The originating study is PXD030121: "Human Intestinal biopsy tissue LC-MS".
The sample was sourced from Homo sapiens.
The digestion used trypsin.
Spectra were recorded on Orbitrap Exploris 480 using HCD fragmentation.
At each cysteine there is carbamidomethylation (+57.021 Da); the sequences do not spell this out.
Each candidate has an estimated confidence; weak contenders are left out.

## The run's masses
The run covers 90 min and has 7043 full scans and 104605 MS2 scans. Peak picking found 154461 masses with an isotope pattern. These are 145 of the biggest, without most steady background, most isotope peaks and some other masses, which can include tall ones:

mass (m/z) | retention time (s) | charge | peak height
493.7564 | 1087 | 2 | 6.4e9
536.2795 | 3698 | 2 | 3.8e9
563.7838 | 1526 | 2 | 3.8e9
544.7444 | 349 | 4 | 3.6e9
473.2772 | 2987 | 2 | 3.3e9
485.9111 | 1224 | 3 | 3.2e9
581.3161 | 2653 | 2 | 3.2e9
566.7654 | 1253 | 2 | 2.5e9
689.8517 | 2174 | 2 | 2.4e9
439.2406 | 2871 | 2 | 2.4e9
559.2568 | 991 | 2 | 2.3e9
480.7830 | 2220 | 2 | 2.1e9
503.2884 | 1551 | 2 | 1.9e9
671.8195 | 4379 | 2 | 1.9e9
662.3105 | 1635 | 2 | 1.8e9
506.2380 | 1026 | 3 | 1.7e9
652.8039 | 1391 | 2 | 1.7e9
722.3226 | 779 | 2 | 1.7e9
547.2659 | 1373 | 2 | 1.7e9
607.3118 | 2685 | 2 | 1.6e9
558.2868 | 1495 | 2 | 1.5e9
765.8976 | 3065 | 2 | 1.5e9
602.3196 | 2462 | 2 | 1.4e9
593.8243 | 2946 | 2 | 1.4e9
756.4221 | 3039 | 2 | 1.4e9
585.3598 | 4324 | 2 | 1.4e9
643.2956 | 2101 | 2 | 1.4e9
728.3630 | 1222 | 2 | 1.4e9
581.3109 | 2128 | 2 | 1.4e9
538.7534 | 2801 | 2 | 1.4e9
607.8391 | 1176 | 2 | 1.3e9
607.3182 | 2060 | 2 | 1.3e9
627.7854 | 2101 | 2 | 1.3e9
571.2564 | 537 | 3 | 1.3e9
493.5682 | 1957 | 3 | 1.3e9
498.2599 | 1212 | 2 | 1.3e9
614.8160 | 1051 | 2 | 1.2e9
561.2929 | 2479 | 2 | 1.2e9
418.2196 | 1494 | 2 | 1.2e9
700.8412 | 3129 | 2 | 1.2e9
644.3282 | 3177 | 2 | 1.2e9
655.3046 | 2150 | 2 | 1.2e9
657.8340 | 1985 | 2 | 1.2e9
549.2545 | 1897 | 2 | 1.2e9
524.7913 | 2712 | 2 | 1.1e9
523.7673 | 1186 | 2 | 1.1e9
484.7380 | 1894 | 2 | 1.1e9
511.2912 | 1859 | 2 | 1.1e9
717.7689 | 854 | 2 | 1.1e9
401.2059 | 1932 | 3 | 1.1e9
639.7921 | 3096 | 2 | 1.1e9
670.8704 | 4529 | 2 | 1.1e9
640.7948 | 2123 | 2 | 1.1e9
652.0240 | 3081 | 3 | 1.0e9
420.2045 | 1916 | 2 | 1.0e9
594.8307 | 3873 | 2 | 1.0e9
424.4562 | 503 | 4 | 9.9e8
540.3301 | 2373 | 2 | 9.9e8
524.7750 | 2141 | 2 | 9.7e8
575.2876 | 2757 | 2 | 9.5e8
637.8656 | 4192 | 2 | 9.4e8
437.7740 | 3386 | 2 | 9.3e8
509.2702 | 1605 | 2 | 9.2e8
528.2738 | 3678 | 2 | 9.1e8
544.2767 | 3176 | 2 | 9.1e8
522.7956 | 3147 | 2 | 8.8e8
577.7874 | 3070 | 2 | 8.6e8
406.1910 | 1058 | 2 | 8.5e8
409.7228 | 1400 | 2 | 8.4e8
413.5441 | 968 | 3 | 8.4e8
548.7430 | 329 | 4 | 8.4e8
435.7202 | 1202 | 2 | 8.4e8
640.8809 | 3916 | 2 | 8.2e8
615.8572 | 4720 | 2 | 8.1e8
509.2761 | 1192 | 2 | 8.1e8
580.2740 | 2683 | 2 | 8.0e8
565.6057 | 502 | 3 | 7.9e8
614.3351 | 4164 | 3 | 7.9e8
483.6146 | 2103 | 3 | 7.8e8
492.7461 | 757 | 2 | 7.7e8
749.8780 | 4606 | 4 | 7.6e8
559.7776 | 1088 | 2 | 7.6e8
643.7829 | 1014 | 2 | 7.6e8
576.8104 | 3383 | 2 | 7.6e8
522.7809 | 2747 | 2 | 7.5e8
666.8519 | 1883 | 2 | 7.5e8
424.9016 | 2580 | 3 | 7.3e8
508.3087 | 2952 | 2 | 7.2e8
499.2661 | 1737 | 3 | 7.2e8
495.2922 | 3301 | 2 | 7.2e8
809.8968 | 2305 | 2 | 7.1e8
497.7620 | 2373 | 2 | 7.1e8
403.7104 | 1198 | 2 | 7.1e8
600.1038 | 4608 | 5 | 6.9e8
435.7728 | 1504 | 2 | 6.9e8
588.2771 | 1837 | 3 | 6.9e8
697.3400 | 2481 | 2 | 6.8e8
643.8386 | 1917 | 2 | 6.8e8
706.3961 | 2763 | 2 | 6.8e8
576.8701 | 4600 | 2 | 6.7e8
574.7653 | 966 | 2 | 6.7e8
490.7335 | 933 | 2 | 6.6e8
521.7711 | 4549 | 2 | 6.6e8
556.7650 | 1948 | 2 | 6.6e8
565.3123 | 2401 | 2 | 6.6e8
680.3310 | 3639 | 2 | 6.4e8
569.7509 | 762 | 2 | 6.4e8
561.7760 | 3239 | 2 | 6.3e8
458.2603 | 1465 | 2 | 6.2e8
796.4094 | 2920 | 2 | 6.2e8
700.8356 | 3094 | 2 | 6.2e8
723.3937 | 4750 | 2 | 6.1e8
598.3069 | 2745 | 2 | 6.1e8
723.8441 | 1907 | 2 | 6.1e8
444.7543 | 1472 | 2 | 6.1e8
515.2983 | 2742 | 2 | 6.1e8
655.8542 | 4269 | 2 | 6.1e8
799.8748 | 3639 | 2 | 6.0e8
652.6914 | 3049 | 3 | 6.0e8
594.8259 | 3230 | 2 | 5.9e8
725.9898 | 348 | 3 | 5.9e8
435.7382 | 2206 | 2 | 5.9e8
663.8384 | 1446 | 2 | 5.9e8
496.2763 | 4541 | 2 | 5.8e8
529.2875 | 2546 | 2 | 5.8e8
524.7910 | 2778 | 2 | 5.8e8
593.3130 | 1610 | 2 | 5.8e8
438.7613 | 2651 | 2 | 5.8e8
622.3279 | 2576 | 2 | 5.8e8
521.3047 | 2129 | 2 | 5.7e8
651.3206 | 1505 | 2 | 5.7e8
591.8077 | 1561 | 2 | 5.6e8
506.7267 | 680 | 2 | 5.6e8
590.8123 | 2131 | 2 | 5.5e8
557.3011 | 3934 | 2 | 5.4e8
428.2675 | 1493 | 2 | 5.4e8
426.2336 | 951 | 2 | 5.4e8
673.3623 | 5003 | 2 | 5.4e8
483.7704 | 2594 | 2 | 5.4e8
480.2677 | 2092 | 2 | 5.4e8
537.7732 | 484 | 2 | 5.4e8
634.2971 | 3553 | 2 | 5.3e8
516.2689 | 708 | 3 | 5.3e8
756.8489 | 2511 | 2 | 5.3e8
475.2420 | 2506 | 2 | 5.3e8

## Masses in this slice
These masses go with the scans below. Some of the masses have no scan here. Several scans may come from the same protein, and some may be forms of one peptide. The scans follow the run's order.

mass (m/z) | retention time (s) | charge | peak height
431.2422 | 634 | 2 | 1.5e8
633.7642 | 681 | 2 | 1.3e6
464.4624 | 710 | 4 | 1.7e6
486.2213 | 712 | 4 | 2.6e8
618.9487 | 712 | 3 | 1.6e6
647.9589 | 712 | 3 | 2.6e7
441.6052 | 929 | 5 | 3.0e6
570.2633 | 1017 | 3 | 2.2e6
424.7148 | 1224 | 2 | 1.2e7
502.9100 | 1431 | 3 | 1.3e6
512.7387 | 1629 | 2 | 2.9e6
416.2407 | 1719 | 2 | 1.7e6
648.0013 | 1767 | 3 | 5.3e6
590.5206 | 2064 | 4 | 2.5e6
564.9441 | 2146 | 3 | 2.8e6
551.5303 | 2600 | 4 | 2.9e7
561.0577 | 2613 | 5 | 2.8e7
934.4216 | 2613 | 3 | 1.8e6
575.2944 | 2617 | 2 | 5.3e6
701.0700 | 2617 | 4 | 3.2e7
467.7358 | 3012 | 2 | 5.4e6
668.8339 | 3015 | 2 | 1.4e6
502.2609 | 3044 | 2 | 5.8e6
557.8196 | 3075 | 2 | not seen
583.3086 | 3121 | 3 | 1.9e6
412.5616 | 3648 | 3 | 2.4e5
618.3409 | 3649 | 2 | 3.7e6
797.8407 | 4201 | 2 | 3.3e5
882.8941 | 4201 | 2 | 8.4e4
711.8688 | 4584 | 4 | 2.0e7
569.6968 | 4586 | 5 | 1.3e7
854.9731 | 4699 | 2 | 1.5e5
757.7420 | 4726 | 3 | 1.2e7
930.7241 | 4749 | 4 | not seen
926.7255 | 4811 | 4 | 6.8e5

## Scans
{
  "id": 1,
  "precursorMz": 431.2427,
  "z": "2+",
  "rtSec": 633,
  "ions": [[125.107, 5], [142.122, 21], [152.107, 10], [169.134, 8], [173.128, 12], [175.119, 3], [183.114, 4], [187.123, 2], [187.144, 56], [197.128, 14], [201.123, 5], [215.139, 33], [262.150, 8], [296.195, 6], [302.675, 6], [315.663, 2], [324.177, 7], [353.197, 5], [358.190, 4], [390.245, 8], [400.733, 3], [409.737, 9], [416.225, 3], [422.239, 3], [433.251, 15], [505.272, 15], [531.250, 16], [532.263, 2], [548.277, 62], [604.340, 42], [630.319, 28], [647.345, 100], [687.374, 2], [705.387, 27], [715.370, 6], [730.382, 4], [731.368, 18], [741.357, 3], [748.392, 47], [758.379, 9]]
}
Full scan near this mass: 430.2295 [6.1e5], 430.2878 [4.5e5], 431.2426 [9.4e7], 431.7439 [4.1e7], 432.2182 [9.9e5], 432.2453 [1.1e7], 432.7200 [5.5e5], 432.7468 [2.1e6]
Interpreted peaks:
173.128  int. TV-CO
175.119  y(1)
183.114  int. TV-H2O
187.144  a(2)
197.128  b(2)-H2O
201.123  int. TV
215.139  b(2)
262.150  y(2)
296.195  b(3)-H2O
315.663  y(5)-NH3 2+
324.177  y(5) 2+
416.225  y(3)-NH3
422.239  parent-H2O 2+
433.251  y(3)
531.250  y(4)-NH3
548.277  y(4)
630.319  y(5)-NH3
647.345  y(5)
730.382  y(6)-H2O
731.368  y(6)-NH3
748.392  y(6)
First choice: LTVDK(carb)SR 90%
Source protein: Immunoglobulin gamma-1 heavy chain (P0DOX5) (or a close relative)

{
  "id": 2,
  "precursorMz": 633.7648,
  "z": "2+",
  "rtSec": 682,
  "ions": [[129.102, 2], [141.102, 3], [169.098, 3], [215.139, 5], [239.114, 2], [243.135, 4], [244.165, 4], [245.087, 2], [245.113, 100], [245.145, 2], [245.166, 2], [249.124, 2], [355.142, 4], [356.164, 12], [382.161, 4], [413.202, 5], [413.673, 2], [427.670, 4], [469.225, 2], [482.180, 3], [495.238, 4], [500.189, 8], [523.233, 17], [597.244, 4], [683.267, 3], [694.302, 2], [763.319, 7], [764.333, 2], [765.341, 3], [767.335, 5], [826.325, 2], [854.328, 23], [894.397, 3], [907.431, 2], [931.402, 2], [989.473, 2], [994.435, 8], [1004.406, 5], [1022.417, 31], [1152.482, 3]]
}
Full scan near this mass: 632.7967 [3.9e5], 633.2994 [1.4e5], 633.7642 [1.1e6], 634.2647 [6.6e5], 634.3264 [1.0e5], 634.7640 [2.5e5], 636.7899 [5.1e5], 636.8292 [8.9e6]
Interpreted peaks:
141.102  int. PA-CO
169.098  int. PA
239.114  b(2)
245.113  y(2)
355.142  int. CPP
413.202  y(4)
427.670  b(7) 2+
482.180  b(4)-H2O
500.189  b(4)
523.233  int. PPCPA
597.244  b(5)
694.302  b(6)
767.335  y(7)
854.328  b(7)
1004.406  b(9)-H2O
1022.417  b(9)
First choice: THTCPPCPAPE 99%
Source protein: Immunoglobulin gamma-1 heavy chain (P0DOX5) (or a close relative)

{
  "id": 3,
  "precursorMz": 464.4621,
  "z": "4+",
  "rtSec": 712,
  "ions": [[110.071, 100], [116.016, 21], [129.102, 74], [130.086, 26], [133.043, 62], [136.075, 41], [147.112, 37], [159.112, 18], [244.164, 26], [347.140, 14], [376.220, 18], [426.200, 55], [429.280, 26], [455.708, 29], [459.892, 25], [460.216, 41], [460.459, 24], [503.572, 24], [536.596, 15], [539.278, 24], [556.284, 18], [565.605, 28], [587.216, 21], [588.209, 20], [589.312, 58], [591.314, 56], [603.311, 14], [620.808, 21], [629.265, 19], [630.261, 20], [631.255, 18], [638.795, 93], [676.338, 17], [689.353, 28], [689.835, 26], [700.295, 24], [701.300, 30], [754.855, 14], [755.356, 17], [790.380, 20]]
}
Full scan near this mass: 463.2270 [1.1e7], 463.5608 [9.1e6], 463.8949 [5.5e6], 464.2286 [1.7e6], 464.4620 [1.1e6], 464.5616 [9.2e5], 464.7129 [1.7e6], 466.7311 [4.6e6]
Interpreted peaks:
110.071  imm(H)
129.102  y(1)-H2O
130.086  y(1)-NH3
133.043  a(1)
136.075  imm(Y)
147.112  y(1)
347.140  b(3)
376.220  y(3)
459.892  y(11) 3+
503.572  y(12) 3+
536.596  y(13) 3+
539.278  y(4)
556.284  y(9) 2+
565.605  y(14) 3+
620.808  y(10) 2+
676.338  y(5)
754.855  y(12) 2+
755.356  y(12) 2+ iso1
790.380  y(6)
First choice: CSVMHEALHNHYTQK 99%
Source protein: Immunoglobulin gamma-1 heavy chain (P0DOX5) (or a close relative)

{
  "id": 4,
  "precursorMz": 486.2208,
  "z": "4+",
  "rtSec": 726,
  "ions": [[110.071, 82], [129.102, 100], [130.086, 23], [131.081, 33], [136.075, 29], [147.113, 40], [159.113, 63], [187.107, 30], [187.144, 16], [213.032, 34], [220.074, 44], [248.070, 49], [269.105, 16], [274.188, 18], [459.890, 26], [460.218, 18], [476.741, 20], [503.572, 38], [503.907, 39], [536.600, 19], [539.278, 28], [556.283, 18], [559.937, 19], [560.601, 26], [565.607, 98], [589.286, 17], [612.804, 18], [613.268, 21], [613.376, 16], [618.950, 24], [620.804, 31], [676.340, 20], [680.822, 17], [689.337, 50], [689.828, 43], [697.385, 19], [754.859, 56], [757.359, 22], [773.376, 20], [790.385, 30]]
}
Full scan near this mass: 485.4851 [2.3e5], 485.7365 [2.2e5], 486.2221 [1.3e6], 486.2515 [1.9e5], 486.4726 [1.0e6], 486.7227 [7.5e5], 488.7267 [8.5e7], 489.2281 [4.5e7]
Against scan 3, the neutral mass is about 87.03 Da heavier. Recurring here: scan 3's y(6), y(9) 2+, y(10) 2+, y(11) 3+, y(12) 2+, y(12) 3+, y(13) 3+ and y(14) 3+.
Interpreted peaks:
110.071  imm(H)
129.102  y(1)-H2O
130.086  y(1)-NH3
136.075  imm(Y)
147.113  y(1)
159.113  int. SV-CO
187.107  int. SV
220.074  a(2)
248.070  b(2)
269.105  int. MH
459.890  y(11) 3+
503.572  y(12) 3+
503.907  y(12) 3+ iso1
536.600  y(13) 3+
539.278  y(4)
556.283  y(9) 2+
565.607  y(14) 3+
618.950  y(15) 3+
620.804  y(10) 2+
676.340  y(5)
680.822  y(11)-NH3 2+
689.337  y(11) 2+
754.859  y(12) 2+
790.385  y(6)
First choice: SCSVMHEALHNHYTQK 99%
Source protein: Immunoglobulin gamma-1 heavy chain (P0DOX5) (or a close relative)

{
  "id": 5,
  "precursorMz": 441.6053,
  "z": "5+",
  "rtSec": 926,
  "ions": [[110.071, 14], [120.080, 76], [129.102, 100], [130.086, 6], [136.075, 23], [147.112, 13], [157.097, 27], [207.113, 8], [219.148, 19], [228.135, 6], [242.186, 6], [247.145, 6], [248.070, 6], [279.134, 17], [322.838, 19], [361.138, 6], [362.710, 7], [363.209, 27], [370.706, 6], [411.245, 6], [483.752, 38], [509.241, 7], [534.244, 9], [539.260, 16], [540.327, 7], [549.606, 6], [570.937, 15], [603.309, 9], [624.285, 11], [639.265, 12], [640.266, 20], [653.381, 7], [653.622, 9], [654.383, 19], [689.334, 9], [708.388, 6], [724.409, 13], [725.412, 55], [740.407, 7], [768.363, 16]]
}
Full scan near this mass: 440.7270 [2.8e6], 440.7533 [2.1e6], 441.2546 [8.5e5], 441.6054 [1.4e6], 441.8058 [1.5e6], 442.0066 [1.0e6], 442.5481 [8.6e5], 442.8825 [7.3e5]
Interpreted peaks:
110.071  imm(H)
120.080  imm(F)
129.102  y(1)-H2O
130.086  y(1)-NH3
136.075  imm(Y)
147.112  y(1)
219.148  a(2)
247.145  b(2)
570.937  y(14) 3+
624.285  y(15) 3+
689.334  y(11) 2+
First choice: VFSCSVM(ox)HEALHNHYTQK 80%
Source protein: Immunoglobulin gamma-1 heavy chain (P0DOX5) (or a close relative), if the peptide is right

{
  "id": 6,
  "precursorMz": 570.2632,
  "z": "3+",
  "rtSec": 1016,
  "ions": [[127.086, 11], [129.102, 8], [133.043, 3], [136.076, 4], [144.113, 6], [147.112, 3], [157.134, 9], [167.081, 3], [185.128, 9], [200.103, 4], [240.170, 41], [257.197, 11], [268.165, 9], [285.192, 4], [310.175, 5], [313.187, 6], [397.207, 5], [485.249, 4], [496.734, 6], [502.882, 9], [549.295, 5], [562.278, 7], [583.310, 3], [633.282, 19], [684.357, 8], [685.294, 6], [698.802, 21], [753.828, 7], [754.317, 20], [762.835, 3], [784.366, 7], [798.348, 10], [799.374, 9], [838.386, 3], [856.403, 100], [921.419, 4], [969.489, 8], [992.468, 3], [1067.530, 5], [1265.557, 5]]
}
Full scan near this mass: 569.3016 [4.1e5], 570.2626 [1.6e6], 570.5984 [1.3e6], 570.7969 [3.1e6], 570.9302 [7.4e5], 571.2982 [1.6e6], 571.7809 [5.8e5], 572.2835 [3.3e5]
Interpreted peaks:
129.102  y(1)-H2O
133.043  imm(C(cam))
136.076  imm(Y)
147.112  y(1)
157.134  a(2)
185.128  b(2)
285.192  a(3)
310.175  y(2)
313.187  b(3)
496.734  y(8) 2+
633.282  y(11) 2+
685.294  y(5)
698.802  y(12) 2+
753.828  y(13)-H2O 2+
754.317  y(13)-NH3 2+
762.835  y(13) 2+
784.366  y(6)
798.348  y(14) 2+
921.419  y(7)
992.468  y(8)
1265.557  y(11)
First choice: IAQMGSEAHVNTCYK 99%
Source protein: MOB kinase activator 3A (MOB3A, Q96BX8)

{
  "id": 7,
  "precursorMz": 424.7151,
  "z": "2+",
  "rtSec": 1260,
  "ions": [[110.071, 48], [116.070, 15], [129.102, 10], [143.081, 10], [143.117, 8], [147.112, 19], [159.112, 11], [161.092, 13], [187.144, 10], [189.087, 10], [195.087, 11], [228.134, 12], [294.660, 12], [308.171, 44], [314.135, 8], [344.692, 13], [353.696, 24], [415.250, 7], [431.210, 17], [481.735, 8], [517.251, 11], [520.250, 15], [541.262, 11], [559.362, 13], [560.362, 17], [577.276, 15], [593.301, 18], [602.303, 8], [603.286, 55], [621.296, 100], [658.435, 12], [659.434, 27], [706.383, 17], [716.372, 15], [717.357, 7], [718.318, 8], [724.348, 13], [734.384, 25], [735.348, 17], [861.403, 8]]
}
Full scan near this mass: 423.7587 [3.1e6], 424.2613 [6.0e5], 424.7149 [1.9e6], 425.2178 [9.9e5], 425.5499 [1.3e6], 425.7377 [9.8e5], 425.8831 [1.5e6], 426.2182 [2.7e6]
Interpreted peaks: nothing assigned
First choice: no confident match

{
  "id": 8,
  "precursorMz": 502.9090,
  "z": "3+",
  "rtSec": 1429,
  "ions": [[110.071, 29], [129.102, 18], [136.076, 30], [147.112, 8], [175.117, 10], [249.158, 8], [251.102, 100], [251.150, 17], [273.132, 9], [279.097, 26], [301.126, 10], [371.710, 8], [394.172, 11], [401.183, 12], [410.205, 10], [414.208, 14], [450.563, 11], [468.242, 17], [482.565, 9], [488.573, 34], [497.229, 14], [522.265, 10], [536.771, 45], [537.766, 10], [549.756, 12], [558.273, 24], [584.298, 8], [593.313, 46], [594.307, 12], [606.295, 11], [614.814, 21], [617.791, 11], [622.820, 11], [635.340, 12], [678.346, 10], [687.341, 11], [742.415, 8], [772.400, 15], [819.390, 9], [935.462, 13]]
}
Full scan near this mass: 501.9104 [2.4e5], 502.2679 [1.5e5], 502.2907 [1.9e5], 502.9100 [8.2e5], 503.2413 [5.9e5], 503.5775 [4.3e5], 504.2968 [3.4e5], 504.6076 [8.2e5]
Interpreted peaks: nothing assigned
First choice: unassigned

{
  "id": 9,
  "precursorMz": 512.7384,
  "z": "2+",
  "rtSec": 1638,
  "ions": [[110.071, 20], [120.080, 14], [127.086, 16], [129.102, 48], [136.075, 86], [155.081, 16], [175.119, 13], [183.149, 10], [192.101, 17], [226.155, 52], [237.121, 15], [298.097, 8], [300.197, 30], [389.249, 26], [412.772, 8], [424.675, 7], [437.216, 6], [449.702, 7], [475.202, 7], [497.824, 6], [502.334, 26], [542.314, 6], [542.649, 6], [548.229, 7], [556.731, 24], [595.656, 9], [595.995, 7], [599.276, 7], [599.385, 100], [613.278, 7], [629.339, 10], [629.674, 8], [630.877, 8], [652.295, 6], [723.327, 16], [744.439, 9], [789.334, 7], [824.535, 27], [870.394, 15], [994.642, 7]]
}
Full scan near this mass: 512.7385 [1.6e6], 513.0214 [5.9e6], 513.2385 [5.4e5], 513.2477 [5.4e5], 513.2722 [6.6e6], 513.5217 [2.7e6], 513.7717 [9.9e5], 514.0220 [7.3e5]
Interpreted peaks:
120.080  imm(F)
127.086  a(2)
129.102  y(1)-H2O
155.081  b(2)
652.295  y(5)
723.327  y(6)
870.394  y(7)
First choice: GPFADENFK 90%
Source protein: Peptidyl-prolyl cis-trans isomerase H (PPIH, O43447)
Probable co-eluting peptide: YTCHVQHEGLPKPLTLR, charge 4, m/z 513.02; its peaks: y(1) 175.119, y(3) 389.249, y(4) 502.334, y(5) 599.385, b(6) 789.334, y(7) 824.535, y(9) 994.642

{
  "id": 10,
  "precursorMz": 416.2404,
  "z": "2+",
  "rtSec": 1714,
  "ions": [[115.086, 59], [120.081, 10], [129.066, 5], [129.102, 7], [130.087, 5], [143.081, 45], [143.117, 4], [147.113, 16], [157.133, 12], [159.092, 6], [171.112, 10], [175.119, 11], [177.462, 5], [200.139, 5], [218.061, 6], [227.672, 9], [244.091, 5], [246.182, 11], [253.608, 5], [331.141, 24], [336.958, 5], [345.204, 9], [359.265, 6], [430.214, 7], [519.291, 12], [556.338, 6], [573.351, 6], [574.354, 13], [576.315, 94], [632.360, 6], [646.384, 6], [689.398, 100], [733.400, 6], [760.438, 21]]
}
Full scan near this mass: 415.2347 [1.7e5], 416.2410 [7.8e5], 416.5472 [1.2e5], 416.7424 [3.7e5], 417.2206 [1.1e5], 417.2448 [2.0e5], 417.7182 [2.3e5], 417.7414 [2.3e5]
Interpreted peaks:
115.086  a(2)
129.102  y(1)-H2O
130.087  y(1)-NH3
143.081  b(2)
143.117  int. LG-CO
147.113  y(1)
171.112  int. LG
218.061  int. GC
246.182  y(2)
331.141  int. LGC
345.204  y(6) 2+
359.265  y(3)
430.214  int. GCLV
519.291  y(4)
576.315  y(5)
689.398  y(6)
760.438  y(7)
First choice: AALGCLVK 99%
Source protein: Immunoglobulin gamma-1 heavy chain (P0DOX5) (or a close relative)

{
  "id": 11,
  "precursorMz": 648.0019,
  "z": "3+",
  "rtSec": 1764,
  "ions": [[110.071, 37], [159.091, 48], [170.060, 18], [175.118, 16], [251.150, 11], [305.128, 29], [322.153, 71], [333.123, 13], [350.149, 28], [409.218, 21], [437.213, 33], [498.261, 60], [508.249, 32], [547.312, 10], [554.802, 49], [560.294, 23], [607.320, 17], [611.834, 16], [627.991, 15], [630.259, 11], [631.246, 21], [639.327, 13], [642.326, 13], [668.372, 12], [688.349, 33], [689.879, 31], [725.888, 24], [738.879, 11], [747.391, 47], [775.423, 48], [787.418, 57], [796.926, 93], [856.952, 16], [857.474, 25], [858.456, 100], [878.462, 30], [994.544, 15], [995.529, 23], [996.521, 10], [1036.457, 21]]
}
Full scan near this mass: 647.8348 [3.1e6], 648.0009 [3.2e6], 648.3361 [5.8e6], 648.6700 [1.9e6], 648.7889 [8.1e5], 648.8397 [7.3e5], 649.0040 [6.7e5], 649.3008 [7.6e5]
Interpreted peaks:
110.071  imm(H)
159.091  imm(W)
175.118  y(1)
322.153  a(2)
350.149  b(2)
547.312  y(9) 2+
611.834  y(10) 2+
642.326  parent-NH3 3+
689.879  y(12) 2+
738.879  y(13)-NH3 2+
747.391  y(13) 2+
796.926  y(14) 2+
878.462  y(15) 2+
994.544  y(8)
First choice: WYVDGVEVHNAK(carb)TKPR 40%; else WYVDGVEVHNAKTK(carb)PR 30%
Same sequence; the site is what is uncertain.
Source protein: Immunoglobulin gamma-1 heavy chain (P0DOX5) (or a close relative), if the peptide is right

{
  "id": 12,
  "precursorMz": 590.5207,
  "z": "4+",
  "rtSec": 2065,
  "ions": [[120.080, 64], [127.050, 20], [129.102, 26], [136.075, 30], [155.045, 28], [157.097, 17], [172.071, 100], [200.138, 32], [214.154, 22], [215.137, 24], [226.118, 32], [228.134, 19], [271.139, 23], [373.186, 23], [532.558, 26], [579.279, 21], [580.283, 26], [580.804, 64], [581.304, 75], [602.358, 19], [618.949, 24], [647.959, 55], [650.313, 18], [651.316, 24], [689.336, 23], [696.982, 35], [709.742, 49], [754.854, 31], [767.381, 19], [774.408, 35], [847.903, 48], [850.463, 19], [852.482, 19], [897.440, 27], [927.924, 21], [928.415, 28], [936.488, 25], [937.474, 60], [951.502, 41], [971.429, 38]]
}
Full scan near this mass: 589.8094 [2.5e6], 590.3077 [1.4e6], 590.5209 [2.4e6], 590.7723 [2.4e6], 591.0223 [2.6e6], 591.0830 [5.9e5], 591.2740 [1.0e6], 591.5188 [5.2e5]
Relative to scan 4, the neutral mass is about 417.20 Da heavier. The peaks in common include scan 4's y(11) 2+, y(12) 2+ and y(15) 3+.
Interpreted peaks:
120.080  imm(F)
129.102  y(1)-H2O
136.075  imm(Y)
155.045  b(2)-NH3
172.071  b(2)
226.118  y(5) 3+
271.139  b(3)
618.949  y(15) 3+
647.959  y(16) 3+
689.336  y(11) 2+
696.982  y(17) 3+
754.854  y(12) 2+
847.903  y(14) 2+
927.924  y(15) 2+
971.429  y(16) 2+
First choice: GNVFSCSVMHEALHNHYTQK 90%
Source protein: Immunoglobulin gamma-1 heavy chain (P0DOX5) (or a close relative)

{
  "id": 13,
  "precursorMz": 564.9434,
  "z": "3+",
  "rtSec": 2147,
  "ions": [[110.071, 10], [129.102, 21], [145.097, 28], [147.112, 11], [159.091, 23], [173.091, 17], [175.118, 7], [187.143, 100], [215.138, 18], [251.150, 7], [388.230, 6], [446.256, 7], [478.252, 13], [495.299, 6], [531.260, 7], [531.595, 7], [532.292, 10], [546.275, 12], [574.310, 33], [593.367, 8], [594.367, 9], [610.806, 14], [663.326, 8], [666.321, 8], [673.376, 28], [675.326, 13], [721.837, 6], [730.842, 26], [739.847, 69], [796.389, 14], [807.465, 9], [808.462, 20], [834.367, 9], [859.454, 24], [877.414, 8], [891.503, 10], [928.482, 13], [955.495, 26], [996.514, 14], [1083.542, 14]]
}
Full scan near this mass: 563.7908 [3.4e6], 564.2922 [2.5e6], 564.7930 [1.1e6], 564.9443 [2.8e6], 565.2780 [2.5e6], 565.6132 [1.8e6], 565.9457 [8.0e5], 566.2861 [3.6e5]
Interpreted peaks:
110.071  imm(H)
159.091  imm(W)
175.118  y(1)
187.143  a(2)
215.138  b(2)
388.230  y(3)
531.260  y(12) 3+
531.595  y(12) 3+ iso1
574.310  y(4)
610.806  y(9) 2+
666.321  y(10)-H2O 2+
673.376  y(5)
675.326  y(10) 2+
730.842  y(11)-H2O 2+
739.847  y(11) 2+
796.389  y(12) 2+
834.367  b(7)
859.454  y(6)
996.514  y(7)
1083.542  y(8)
First choice: TLEEHSHWVWNVR 99%
Source protein: EARP and GARP complex-interacting protein 1 (EIPR1, Q53HC9)

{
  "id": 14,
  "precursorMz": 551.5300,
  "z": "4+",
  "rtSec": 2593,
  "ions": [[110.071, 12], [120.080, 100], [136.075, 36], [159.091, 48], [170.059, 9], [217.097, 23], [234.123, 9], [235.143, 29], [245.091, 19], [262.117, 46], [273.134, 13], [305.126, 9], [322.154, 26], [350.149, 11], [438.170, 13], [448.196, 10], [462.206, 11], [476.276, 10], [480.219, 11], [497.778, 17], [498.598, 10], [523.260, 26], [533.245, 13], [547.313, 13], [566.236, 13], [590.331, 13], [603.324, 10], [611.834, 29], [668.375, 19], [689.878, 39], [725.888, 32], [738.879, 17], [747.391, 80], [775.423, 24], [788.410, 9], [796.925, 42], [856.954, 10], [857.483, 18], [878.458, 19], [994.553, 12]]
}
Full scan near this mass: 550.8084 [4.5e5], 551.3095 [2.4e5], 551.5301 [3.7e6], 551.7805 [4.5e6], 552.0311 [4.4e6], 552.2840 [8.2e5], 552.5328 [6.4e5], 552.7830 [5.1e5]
Interpreted peaks:
110.071  imm(H)
120.080  imm(F)
136.075  imm(Y)
159.091  imm(W)
234.123  a(2)
245.091  b(2)-NH3
262.117  b(2)
322.154  int. WY-CO
350.149  int. WY
448.196  b(3)
480.219  int. EVHN
497.778  y(8) 2+
498.598  y(13) 3+
547.313  y(9) 2+
603.324  y(10)-NH3 2+
611.834  y(10) 2+
689.878  y(12) 2+
738.879  y(13)-NH3 2+
747.391  y(13) 2+
788.410  y(14)-NH3 2+
796.925  y(14) 2+
878.458  y(15) 2+
994.553  y(8)
First choice: FNWYVDGVEVHNAKTK(carb)PR 45%; else FNWYVDGVEVHNAK(carb)TKPR 40%
Same sequence; the site is what is uncertain.
Source protein: Immunoglobulin gamma-1 heavy chain (P0DOX5) (or a close relative), if the peptide is right

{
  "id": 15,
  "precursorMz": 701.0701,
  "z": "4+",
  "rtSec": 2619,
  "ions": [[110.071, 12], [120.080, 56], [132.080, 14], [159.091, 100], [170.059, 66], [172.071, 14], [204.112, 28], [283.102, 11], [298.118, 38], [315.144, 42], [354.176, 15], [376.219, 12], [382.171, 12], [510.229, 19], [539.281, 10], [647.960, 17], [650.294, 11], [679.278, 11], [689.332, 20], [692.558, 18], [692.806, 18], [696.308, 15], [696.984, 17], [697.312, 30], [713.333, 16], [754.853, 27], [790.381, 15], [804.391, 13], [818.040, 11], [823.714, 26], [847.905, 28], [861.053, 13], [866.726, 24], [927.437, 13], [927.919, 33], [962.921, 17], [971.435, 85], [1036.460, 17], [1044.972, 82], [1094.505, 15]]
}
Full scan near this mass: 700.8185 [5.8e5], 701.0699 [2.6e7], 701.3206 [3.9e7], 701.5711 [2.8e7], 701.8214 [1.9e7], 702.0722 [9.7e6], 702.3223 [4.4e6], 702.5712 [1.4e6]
Compared with scan 12, this peptide measures about 442.20 Da heavier. The peaks in common include that scan's y(11) 2+, y(12) 2+, y(14) 2+, y(15) 2+, y(16) 2+, y(16) 3+ and y(17) 3+. Moved by the same mass: scan 12's b(3) to 713.333 (b(6) here).
Interpreted peaks:
110.071  imm(H)
120.080  imm(F)
159.091  imm(W)
172.071  int. GN
298.118  b(2)-NH3
315.144  b(2)
376.219  y(3)
539.281  y(4)
647.960  y(16) 3+
689.332  y(11) 2+
696.308  b(6)-NH3
696.984  y(17) 3+
697.312  y(17) 3+ iso1
713.333  b(6)
754.853  y(12) 2+
790.381  y(6)
804.391  y(13) 2+
847.905  y(14) 2+
927.437  y(7)
927.919  y(15) 2+
962.921  y(16)-NH3 2+
971.435  y(16) 2+
1036.460  y(17)-NH3 2+
1044.972  y(17) 2+
1094.505  y(18) 2+
First choice: WQQGNVFSCSVMHEALHNHYTQK 99%
Source protein: Immunoglobulin gamma-1 heavy chain (P0DOX5) (or a close relative)

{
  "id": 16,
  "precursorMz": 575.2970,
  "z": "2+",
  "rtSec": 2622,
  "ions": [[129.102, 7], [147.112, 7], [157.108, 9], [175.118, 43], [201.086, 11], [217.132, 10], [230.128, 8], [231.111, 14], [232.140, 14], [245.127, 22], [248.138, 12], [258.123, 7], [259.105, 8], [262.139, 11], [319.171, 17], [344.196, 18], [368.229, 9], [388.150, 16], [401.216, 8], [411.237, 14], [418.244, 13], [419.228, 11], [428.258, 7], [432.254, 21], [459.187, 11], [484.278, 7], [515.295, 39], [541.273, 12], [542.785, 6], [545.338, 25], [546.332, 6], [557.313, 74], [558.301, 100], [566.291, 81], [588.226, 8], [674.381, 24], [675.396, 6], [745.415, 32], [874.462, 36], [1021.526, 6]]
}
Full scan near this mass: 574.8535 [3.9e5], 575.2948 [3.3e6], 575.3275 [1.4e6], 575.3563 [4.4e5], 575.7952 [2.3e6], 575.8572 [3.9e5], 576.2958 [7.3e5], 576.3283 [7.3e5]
Interpreted peaks:
157.108  y(1)-H2O
175.118  y(1)
201.086  int. EA
232.140  y(2)
248.138  a(2)
258.123  b(2)-H2O
259.105  b(2)-NH3
319.171  y(3)
388.150  b(3)-NH3
432.254  y(4)
459.187  b(4)-NH3
545.338  y(5)
566.291  parent-H2O 2+
588.226  b(5)-NH3
674.381  y(6)
745.415  y(7)
874.462  y(8)
1021.526  y(9)
First choice: QFEAELLSGR 99%
Source protein: Pyridoxal kinase (PDXK, O00764)

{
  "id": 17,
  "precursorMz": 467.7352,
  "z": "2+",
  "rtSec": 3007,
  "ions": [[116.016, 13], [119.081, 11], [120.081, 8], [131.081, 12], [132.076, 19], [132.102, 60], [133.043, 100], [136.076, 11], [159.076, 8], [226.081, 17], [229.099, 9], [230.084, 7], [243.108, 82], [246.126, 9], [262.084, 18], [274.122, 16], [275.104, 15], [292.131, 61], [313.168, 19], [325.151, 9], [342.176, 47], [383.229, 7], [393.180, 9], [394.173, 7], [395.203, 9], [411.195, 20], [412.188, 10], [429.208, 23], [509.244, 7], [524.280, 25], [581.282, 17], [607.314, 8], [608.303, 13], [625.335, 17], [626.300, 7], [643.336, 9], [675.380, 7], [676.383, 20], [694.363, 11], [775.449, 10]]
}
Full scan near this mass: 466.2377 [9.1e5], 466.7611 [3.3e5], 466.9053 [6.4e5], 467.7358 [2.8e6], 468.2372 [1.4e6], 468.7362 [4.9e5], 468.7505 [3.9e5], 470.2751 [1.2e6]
Interpreted peaks:
132.102  y(1)
133.043  imm(C(cam))
226.081  b(2)-NH3
243.108  b(2)
262.084  int. TC
274.122  y(2)-H2O
292.131  y(2)
325.151  b(3)-NH3
342.176  b(3)
393.180  y(3)
411.195  b(4)-H2O
429.208  b(4)
524.280  b(5)-H2O
643.336  b(6)
First choice: NQVSLTCL 99%
Source protein: Immunoglobulin gamma-1 heavy chain (P0DOX5) (or a close relative)

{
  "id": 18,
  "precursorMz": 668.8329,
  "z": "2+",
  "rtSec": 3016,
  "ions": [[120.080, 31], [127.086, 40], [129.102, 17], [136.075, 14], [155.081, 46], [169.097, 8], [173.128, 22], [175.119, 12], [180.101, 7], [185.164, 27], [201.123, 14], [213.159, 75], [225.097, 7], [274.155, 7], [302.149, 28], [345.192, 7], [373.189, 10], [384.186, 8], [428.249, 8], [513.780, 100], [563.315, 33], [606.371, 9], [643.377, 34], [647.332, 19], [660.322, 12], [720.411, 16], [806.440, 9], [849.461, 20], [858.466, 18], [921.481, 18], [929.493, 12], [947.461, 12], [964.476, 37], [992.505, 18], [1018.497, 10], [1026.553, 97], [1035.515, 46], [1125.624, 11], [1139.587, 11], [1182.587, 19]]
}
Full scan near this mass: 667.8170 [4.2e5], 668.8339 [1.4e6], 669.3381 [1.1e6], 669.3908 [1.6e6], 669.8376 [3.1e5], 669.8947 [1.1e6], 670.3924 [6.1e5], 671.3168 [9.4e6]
Relative to scan 9, the neutral mass is about 312.19 Da heavier. Shared peaks include scan 9's b(2). Moved by the same mass: scan 9's y(5) to 964.476 (y(7) here), y(6) to 1035.515 (y(8) here), y(7) to 1182.587 (y(9) here).
Interpreted peaks:
120.080  imm(F)
127.086  a(2)
155.081  b(2)
175.119  y(1)
274.155  a(3)
302.149  b(3)
345.192  a(4)
373.189  b(4)
606.371  y(4)
660.322  parent-NH3 2+
720.411  y(5)
849.461  y(6)
947.461  y(7)-NH3
964.476  y(7)
1018.497  y(8)-NH3
1035.515  y(8)
1182.587  y(9)
First choice: GPFADENFK(carb)LR 90%
Source protein: Peptidyl-prolyl cis-trans isomerase H (PPIH, O43447)

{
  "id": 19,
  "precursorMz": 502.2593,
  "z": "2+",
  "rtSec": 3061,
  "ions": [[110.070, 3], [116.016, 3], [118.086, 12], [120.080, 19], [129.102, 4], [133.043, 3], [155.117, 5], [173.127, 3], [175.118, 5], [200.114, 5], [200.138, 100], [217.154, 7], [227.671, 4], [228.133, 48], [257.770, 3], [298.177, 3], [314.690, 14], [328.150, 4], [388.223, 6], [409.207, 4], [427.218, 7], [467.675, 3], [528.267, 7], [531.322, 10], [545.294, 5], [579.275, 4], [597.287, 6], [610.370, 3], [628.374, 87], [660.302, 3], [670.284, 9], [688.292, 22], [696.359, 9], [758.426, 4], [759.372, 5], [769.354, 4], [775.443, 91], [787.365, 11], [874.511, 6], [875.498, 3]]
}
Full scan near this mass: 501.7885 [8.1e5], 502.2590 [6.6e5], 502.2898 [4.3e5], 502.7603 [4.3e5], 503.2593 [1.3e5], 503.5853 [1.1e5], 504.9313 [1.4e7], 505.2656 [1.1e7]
Interpreted peaks:
118.086  y(1)
133.043  imm(C(cam))
217.154  y(2)
328.150  b(3)
409.207  b(4)-H2O
427.218  b(4)
528.267  b(5)
660.302  a(6)
670.284  b(6)-H2O
688.292  b(6)
759.372  a(7)
769.354  b(7)-H2O
787.365  b(7)
First choice: TPEVTCVVV 99%
Source protein: Immunoglobulin gamma-1 heavy chain (P0DOX5) (or a close relative)

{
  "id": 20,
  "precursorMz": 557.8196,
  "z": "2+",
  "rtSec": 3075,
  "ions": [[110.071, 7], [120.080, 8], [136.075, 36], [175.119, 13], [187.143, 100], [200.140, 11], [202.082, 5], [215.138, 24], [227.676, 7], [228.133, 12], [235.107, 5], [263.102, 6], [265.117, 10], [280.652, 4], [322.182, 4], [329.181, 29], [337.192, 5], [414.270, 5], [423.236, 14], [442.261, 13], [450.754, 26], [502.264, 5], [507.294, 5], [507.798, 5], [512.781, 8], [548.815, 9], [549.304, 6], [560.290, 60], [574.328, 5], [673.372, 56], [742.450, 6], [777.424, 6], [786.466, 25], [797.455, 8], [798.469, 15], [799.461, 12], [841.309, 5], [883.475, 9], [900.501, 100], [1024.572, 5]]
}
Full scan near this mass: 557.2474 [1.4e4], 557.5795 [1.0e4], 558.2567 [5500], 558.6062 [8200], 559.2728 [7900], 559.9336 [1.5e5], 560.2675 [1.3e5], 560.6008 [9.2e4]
Interpreted peaks:
110.071  imm(H)
120.080  imm(F)
175.119  y(1)
187.143  a(2)
200.140  int. IN-CO
215.138  b(2)
228.133  int. IN
280.652  y(4) 2+
322.182  y(2)
329.181  b(3)
337.192  y(5) 2+
414.270  a(4)
423.236  y(3)
442.261  b(4)
450.754  y(7) 2+
507.294  y(8) 2+
507.798  y(8) 2+ iso1
548.815  parent-H2O 2+
549.304  parent-NH3 2+
560.290  y(4)
673.372  y(5)
786.466  y(6)
883.475  y(7)-NH3
900.501  y(7)
First choice: TINLIHTFR 99%
Source protein: Actin-related protein 2/3 complex subunit 2 (ARPC2, O15144)

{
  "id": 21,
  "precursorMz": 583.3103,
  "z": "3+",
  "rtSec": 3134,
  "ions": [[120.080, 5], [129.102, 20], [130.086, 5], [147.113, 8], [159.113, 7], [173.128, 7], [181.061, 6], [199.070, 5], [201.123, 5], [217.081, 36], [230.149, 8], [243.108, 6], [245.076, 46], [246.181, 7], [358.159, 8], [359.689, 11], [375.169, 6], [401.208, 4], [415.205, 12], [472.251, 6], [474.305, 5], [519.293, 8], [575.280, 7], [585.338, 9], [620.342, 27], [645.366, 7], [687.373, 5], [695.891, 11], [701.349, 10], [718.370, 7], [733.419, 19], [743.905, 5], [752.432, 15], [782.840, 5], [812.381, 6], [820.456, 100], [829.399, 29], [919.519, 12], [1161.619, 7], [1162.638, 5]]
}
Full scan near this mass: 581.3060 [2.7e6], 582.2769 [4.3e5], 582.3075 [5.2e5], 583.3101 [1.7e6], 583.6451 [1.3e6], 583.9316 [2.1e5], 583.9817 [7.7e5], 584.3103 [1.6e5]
Interpreted peaks:
129.102  y(1)-H2O
130.086  y(1)-NH3
147.113  y(1)
173.128  int. SL-CO
201.123  int. SL
217.081  a(2)
230.149  int. TK
243.108  int. NQ
245.076  b(2)
246.181  y(2)
358.159  b(3)
375.169  int. LTC
415.205  b(7) 2+
472.251  int. TKNQ
519.293  y(4)
620.342  y(5)
645.366  y(11) 2+
687.373  y(12)-NH3 2+
695.891  y(12) 2+
701.349  b(6)
733.419  y(6)
743.905  y(13)-NH3 2+
752.432  y(13) 2+
812.381  b(7)-NH3
820.456  y(7)
829.399  b(7)
919.519  y(8)
1161.619  y(10)
First choice: DELTKNQVSLTCLVK 99%
Source protein: Immunoglobulin gamma-1 heavy chain (P0DOX5) (or a close relative)

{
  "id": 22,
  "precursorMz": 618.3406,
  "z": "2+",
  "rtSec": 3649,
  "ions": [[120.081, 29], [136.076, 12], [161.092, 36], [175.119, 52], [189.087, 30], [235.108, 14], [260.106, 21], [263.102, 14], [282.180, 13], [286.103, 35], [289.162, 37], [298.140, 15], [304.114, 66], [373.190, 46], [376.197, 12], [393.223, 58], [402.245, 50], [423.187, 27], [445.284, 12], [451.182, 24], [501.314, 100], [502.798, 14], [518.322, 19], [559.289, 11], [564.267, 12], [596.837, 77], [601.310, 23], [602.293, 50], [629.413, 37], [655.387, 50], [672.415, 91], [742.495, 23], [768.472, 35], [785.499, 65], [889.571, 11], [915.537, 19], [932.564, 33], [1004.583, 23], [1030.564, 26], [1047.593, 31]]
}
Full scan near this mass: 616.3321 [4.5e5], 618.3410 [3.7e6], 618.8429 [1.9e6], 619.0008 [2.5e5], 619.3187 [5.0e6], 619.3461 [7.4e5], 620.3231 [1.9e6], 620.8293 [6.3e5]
Interpreted peaks:
120.081  imm(F)
161.092  a(2)
175.119  y(1)
189.087  b(2)
235.108  int. DF-CO
263.102  int. DF
286.103  b(3)-H2O
289.162  y(2)
304.114  b(3)
402.245  y(3)
423.187  a(4)
451.182  b(4)
501.314  y(4)
564.267  b(5)
655.387  y(5)-NH3
672.415  y(5)
768.472  y(6)-NH3
785.499  y(6)
915.537  y(7)-NH3
932.564  y(7)
1030.564  y(8)-NH3
1047.593  y(8)
First choice: TSDFLK(carb)VLNR 90%
Source protein: Actin-related protein 2/3 complex subunit 2 (ARPC2, O15144)

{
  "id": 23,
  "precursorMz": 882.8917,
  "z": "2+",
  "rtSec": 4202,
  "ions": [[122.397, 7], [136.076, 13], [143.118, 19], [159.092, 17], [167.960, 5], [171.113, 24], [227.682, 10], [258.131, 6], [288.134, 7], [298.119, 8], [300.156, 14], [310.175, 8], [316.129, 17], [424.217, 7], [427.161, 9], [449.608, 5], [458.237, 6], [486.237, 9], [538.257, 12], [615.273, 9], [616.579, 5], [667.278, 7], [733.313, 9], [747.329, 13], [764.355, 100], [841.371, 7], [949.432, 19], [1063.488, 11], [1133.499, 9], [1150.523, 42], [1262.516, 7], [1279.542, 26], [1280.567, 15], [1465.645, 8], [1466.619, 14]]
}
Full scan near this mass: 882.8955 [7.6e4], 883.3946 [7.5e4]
Interpreted peaks:
136.076  imm(Y)
143.118  a(2)
159.092  imm(W)
171.113  b(2)
288.134  int. EW-CO
298.119  int. EW-H2O
300.156  b(3)
310.175  y(2)
316.129  int. EW
424.217  y(3)
458.237  a(4)
486.237  b(4)
538.257  y(4)
615.273  b(5)
733.313  y(12) 2+
747.329  y(6)-NH3
764.355  y(6)
949.432  y(8)
1063.488  y(9)
1133.499  y(10)-NH3
1150.523  y(10)
1262.516  y(11)-NH3
1279.542  y(11)
1465.645  y(12)
First choice: AVEWESNGQPENNYK 99%
Source protein: Immunoglobulin gamma-1 heavy chain (P0DOX5) (or a close relative)

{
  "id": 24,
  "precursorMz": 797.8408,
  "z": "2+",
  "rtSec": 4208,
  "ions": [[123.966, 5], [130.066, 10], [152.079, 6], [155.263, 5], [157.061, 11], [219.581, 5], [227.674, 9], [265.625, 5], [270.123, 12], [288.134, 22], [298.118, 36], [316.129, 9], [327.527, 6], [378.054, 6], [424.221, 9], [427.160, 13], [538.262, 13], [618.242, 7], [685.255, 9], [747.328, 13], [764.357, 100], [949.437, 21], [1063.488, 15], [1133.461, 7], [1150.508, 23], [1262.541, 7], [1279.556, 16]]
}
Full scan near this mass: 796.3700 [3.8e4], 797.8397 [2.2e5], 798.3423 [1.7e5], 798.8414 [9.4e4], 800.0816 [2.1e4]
Relative to scan 23, this peptide measures about 170.10 Da lighter. The two peak together, so the shorter may have broken off the longer in the ion source. The peaks in common include scan 23's y(3), y(4), y(6), y(8), y(9), y(10) and y(11). Moved by the same mass: scan 23's b(4) to 316.129 (b(2) here).
Interpreted peaks:
288.134  a(2)
298.118  b(2)-H2O
316.129  b(2)
424.221  y(3)
427.160  b(3)-H2O
538.262  y(4)
685.255  b(6)-H2O
747.328  y(6)-NH3
764.357  y(6)
949.437  y(8)
1063.488  y(9)
1150.508  y(10)
1279.556  y(11)
First choice: EWESNGQPENNYK 99%
Source protein: Immunoglobulin gamma-1 heavy chain (P0DOX5) (or a close relative)

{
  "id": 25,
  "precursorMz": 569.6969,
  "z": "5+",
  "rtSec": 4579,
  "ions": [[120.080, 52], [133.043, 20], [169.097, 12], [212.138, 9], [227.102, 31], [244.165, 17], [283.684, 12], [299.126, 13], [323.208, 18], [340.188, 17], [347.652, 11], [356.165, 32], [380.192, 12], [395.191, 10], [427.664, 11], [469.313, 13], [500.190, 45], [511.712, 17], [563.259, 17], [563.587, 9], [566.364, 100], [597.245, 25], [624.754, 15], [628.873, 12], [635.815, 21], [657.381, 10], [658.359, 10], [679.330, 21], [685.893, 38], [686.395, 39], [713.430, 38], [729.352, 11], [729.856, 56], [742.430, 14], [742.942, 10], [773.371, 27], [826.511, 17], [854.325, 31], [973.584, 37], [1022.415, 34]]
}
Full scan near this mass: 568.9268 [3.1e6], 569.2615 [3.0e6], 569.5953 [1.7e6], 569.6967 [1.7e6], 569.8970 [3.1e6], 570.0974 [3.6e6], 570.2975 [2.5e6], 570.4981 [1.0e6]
Relative to scan 2, the neutral mass is about 1577.93 Da heavier. Recurring here: scan 2's b(4), b(5), b(7), b(7) 2+ and b(9).
Interpreted peaks:
120.080  imm(F)
133.043  imm(C(cam))
169.097  int. PA
227.102  int. PE
244.165  y(2)
283.684  y(5) 2+
299.126  b(5) 2+
323.208  int. PPK
340.188  int. PEL
347.652  b(6) 2+
395.191  int. PAPE
427.664  b(7) 2+
469.313  y(4)
500.190  b(4)
511.712  b(9) 2+
566.364  y(5)
597.245  b(5)
624.754  b(11) 2+
628.873  y(11) 2+
657.381  y(12) 2+
685.893  y(13) 2+
686.395  y(13) 2+ iso1
713.430  y(6)
742.430  y(14) 2+
826.511  y(7)
854.325  b(7)
973.584  y(8)
1022.415  b(9)
First choice: THTCPPCPAPELLGGPSVFLFPPKPK 99%
Source protein: Immunoglobulin gamma-1 heavy chain (P0DOX5) (or a close relative)

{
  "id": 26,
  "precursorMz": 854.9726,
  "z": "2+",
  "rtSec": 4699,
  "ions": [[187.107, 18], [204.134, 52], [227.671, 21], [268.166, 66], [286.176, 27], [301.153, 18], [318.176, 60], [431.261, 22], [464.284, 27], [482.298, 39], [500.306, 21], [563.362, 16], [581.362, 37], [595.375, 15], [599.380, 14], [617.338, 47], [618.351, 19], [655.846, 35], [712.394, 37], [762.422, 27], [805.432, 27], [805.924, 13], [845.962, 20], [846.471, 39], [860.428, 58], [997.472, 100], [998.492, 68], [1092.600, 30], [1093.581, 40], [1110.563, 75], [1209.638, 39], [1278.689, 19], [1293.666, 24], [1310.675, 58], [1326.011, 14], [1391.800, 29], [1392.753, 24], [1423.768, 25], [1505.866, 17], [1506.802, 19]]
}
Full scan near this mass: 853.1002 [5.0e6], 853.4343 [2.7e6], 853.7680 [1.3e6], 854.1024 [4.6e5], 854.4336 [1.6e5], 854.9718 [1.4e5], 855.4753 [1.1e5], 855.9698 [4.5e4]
Interpreted peaks:
187.107  b(2)
204.134  y(2)
268.166  b(3)-H2O
286.176  b(3)
301.153  y(3)-NH3
318.176  y(3)
431.261  y(4)
482.298  b(5)-H2O
500.306  b(5)
581.362  b(6)-H2O
599.380  b(6)
617.338  y(5)
655.846  y(11) 2+
712.394  y(12) 2+
805.432  y(14) 2+
845.962  parent-H2O 2+
860.428  y(7)
997.472  y(8)
1092.600  b(10)
1110.563  y(9)
1209.638  y(10)
1278.689  b(11)
1293.666  y(11)-NH3
1310.675  y(11)
1423.768  y(12)
First choice: VSVLTVLHQDWLNGK 99%
Source protein: Immunoglobulin gamma-1 heavy chain (P0DOX5) (or a close relative)

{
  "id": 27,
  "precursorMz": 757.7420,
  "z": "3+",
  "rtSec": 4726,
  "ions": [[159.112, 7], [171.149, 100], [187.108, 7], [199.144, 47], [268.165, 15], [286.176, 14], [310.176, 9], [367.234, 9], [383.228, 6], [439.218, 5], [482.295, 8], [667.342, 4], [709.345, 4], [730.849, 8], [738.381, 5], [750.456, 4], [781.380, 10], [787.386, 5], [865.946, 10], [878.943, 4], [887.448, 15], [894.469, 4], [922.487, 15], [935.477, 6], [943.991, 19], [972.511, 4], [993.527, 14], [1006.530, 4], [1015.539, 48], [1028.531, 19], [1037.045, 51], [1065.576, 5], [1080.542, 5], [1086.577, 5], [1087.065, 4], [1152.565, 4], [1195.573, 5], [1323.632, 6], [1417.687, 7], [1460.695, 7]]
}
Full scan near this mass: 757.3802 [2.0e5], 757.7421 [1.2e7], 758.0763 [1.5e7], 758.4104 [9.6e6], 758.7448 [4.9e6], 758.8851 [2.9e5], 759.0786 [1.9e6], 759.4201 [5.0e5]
Interpreted peaks:
159.112  int. VS-CO
171.149  a(2)
187.108  int. VS
199.144  b(2)
268.165  b(3)-H2O
286.176  b(3)
310.176  y(2)
367.234  b(4)-H2O
439.218  y(3)
667.342  y(5)
730.849  y(11) 2+
781.380  y(6)
787.386  y(12) 2+
878.943  y(14)-NH3 2+
887.448  y(14) 2+
894.469  y(7)
935.477  y(15)-NH3 2+
943.991  y(15) 2+
972.511  b(17)-H2O 2+
993.527  y(16) 2+
1028.531  y(17)-NH3 2+
1037.045  y(17) 2+
1080.542  y(8)
1086.577  y(18) 2+
1195.573  y(9)
1323.632  y(10)
1460.695  y(11)
First choice: VVSVLTVLHQDWLNGK(carb)EYK 80%
Source protein: Immunoglobulin gamma-1 heavy chain (P0DOX5) (or a close relative), if the peptide is right

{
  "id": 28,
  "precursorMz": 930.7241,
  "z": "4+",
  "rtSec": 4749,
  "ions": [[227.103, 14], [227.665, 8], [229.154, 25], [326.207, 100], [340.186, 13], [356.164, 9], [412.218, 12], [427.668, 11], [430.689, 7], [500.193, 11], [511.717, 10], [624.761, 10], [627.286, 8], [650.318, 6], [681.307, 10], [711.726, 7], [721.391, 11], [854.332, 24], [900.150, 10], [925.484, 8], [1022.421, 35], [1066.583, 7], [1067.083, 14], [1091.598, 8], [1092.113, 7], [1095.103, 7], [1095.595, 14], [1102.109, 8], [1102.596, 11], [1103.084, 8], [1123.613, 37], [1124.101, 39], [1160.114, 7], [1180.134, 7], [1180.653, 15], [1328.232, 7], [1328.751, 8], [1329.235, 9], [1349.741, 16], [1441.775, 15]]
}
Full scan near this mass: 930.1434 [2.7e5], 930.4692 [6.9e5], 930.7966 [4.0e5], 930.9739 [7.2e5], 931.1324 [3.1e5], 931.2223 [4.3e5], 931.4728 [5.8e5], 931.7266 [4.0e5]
Interpreted peaks:
340.186  int. PEL
427.668  b(7) 2+
500.193  b(4)
511.717  b(9) 2+
624.761  b(11) 2+
681.307  b(12) 2+
721.391  y(12) 2+
854.332  b(7)
900.150  y(24) 3+
1022.421  b(9)
1066.583  y(18) 2+
1067.083  y(18) 2+ iso1
1095.103  y(19) 2+
1095.595  y(19) 2+ iso1
1123.613  y(20) 2+
1180.134  y(21) 2+
1328.751  y(11)
1349.741  y(24) 2+
1441.775  y(12)
First choice: THTCPPCPAPELLGGPSVFLFP(ox)PK(carb)PKDTLMISR 15%; else THTCPPCPAPELLGGPSVFLFPPK(carb)PKDTLM(ox)ISR 10%
Same sequence; the site is what is uncertain.
Source protein: Immunoglobulin gamma-1 heavy chain (P0DOX5) (or a close relative), if the peptide is right

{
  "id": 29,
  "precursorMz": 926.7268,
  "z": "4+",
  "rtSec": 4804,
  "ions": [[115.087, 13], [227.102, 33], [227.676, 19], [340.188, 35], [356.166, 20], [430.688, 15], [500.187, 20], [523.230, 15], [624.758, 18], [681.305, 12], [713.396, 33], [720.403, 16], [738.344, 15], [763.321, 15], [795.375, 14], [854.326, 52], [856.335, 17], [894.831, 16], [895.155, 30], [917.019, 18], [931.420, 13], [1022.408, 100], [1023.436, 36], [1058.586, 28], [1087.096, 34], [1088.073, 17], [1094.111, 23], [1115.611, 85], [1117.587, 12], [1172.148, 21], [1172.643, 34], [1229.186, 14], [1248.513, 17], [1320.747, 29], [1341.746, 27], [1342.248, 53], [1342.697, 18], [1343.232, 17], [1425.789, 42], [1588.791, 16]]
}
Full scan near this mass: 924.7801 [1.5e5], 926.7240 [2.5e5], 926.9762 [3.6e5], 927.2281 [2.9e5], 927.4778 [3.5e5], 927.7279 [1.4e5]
Interpreted peaks:
227.102  int. PE
340.188  int. PEL
500.187  b(4)
523.230  int. PPCPA
624.758  b(11) 2+
681.305  b(12) 2+
713.396  y(12) 2+
720.403  y(6)
854.326  b(7)
894.831  y(24) 3+
917.019  y(15) 2+
1022.408  b(9)
1058.586  y(18) 2+
1087.096  y(19) 2+
1115.611  y(20) 2+
1172.148  y(21) 2+
1172.643  y(21) 2+ iso1
1248.513  b(11)
1341.746  y(24) 2+
1342.248  y(24) 2+ iso1
1425.789  y(12)
First choice: THTCPPCPAPELLGGPSVFLFPPK(carb)PKDTLMISR 20%; else THTCPPCPAPELLGGPSVFLFPPKPK(carb)DTLMISR 15%
Same sequence; the site is what is uncertain.
Source protein: Immunoglobulin gamma-1 heavy chain (P0DOX5) (or a close relative), if the peptide is right

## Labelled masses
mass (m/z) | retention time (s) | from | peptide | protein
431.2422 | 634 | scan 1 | LTVDK(carb)SR | Immunoglobulin gamma-1 heavy chain (P0DOX5) (or a close relative)
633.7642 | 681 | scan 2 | THTCPPCPAPE | Immunoglobulin gamma-1 heavy chain (P0DOX5) (or a close relative)
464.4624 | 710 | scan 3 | CSVMHEALHNHYTQK | Immunoglobulin gamma-1 heavy chain (P0DOX5) (or a close relative)
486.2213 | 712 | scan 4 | SCSVMHEALHNHYTQK | Immunoglobulin gamma-1 heavy chain (P0DOX5) (or a close relative)
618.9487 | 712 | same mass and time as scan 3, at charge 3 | CSVMHEALHNHYTQK | Immunoglobulin gamma-1 heavy chain (P0DOX5) (or a close relative)
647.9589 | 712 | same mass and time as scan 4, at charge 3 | SCSVMHEALHNHYTQK | Immunoglobulin gamma-1 heavy chain (P0DOX5) (or a close relative)
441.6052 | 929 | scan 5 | VFSCSVM(ox)HEALHNHYTQK (uncertain) | Immunoglobulin gamma-1 heavy chain (P0DOX5) (or a close relative), if the peptide is right
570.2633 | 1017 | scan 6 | IAQMGSEAHVNTCYK | MOB3A
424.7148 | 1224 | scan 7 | unknown | -
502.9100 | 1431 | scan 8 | unknown | -
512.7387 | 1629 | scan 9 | GPFADENFK | PPIH
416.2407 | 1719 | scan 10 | AALGCLVK | Immunoglobulin gamma-1 heavy chain (P0DOX5) (or a close relative)
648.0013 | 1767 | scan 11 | WYVDGVEVHNAK(carb)TKPR (only a guess) | Immunoglobulin gamma-1 heavy chain (P0DOX5) (or a close relative), if the peptide is right
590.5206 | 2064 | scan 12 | GNVFSCSVMHEALHNHYTQK | Immunoglobulin gamma-1 heavy chain (P0DOX5) (or a close relative)
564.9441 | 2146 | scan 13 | TLEEHSHWVWNVR | EIPR1
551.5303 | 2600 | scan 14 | FNWYVDGVEVHNAKTK(carb)PR (only a guess) | Immunoglobulin gamma-1 heavy chain (P0DOX5) (or a close relative), if the peptide is right
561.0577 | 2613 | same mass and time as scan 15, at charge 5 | WQQGNVFSCSVMHEALHNHYTQK | Immunoglobulin gamma-1 heavy chain (P0DOX5) (or a close relative)
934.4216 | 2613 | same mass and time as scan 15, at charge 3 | WQQGNVFSCSVMHEALHNHYTQK | Immunoglobulin gamma-1 heavy chain (P0DOX5) (or a close relative)
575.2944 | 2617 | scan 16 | QFEAELLSGR | PDXK
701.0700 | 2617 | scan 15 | WQQGNVFSCSVMHEALHNHYTQK | Immunoglobulin gamma-1 heavy chain (P0DOX5) (or a close relative)
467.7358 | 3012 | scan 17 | NQVSLTCL | Immunoglobulin gamma-1 heavy chain (P0DOX5) (or a close relative)
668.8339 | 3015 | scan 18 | GPFADENFK(carb)LR | PPIH
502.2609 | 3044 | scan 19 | TPEVTCVVV | Immunoglobulin gamma-1 heavy chain (P0DOX5) (or a close relative)
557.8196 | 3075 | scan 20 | TINLIHTFR | ARPC2
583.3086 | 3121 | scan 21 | DELTKNQVSLTCLVK | Immunoglobulin gamma-1 heavy chain (P0DOX5) (or a close relative)
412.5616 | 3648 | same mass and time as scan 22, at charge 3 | TSDFLK(carb)VLNR | ARPC2
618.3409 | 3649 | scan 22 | TSDFLK(carb)VLNR | ARPC2
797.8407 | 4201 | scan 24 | EWESNGQPENNYK | Immunoglobulin gamma-1 heavy chain (P0DOX5) (or a close relative)
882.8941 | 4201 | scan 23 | AVEWESNGQPENNYK | Immunoglobulin gamma-1 heavy chain (P0DOX5) (or a close relative)
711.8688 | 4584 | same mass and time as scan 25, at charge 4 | THTCPPCPAPELLGGPSVFLFPPKPK | Immunoglobulin gamma-1 heavy chain (P0DOX5) (or a close relative)
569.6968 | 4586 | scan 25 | THTCPPCPAPELLGGPSVFLFPPKPK | Immunoglobulin gamma-1 heavy chain (P0DOX5) (or a close relative)
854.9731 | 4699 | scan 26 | VSVLTVLHQDWLNGK | Immunoglobulin gamma-1 heavy chain (P0DOX5) (or a close relative)
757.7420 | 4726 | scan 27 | VVSVLTVLHQDWLNGK(carb)EYK (uncertain) | Immunoglobulin gamma-1 heavy chain (P0DOX5) (or a close relative), if the peptide is right
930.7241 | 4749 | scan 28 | THTCPPCPAPELLGGPSVFLFP(ox)PK(carb)PKDTLMISR (only a guess) | Immunoglobulin gamma-1 heavy chain (P0DOX5) (or a close relative), if the peptide is right
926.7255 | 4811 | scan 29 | THTCPPCPAPELLGGPSVFLFPPK(carb)PKDTLMISR (only a guess) | Immunoglobulin gamma-1 heavy chain (P0DOX5) (or a close relative), if the peptide is right

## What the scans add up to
- Scans 1, 2, 3, 4, 10, 12, 15, 17, 19, 21, 23, 24, 25 and 26: 14 peptides of Immunoglobulin gamma-1 heavy chain (P0DOX5). These scans cover residues 142-149, 225-250, 258-266, 305-319, 358-372, 380-394 and 412-441 of its 449 residues. Each could also come from a close relative. Scans 5, 11, 14, 27, 28 and 29 may belong here too.
- Scans 9 and 18: 2 peptides of Peptidyl-prolyl cis-trans isomerase H (PPIH, O43447). These scans cover residues 93-103 of its 177 residues.
- Scans 20 and 22: 2 peptides of Actin-related protein 2/3 complex subunit 2 (ARPC2, O15144). These scans cover residues 240-248 and 270-279 of its 300 residues.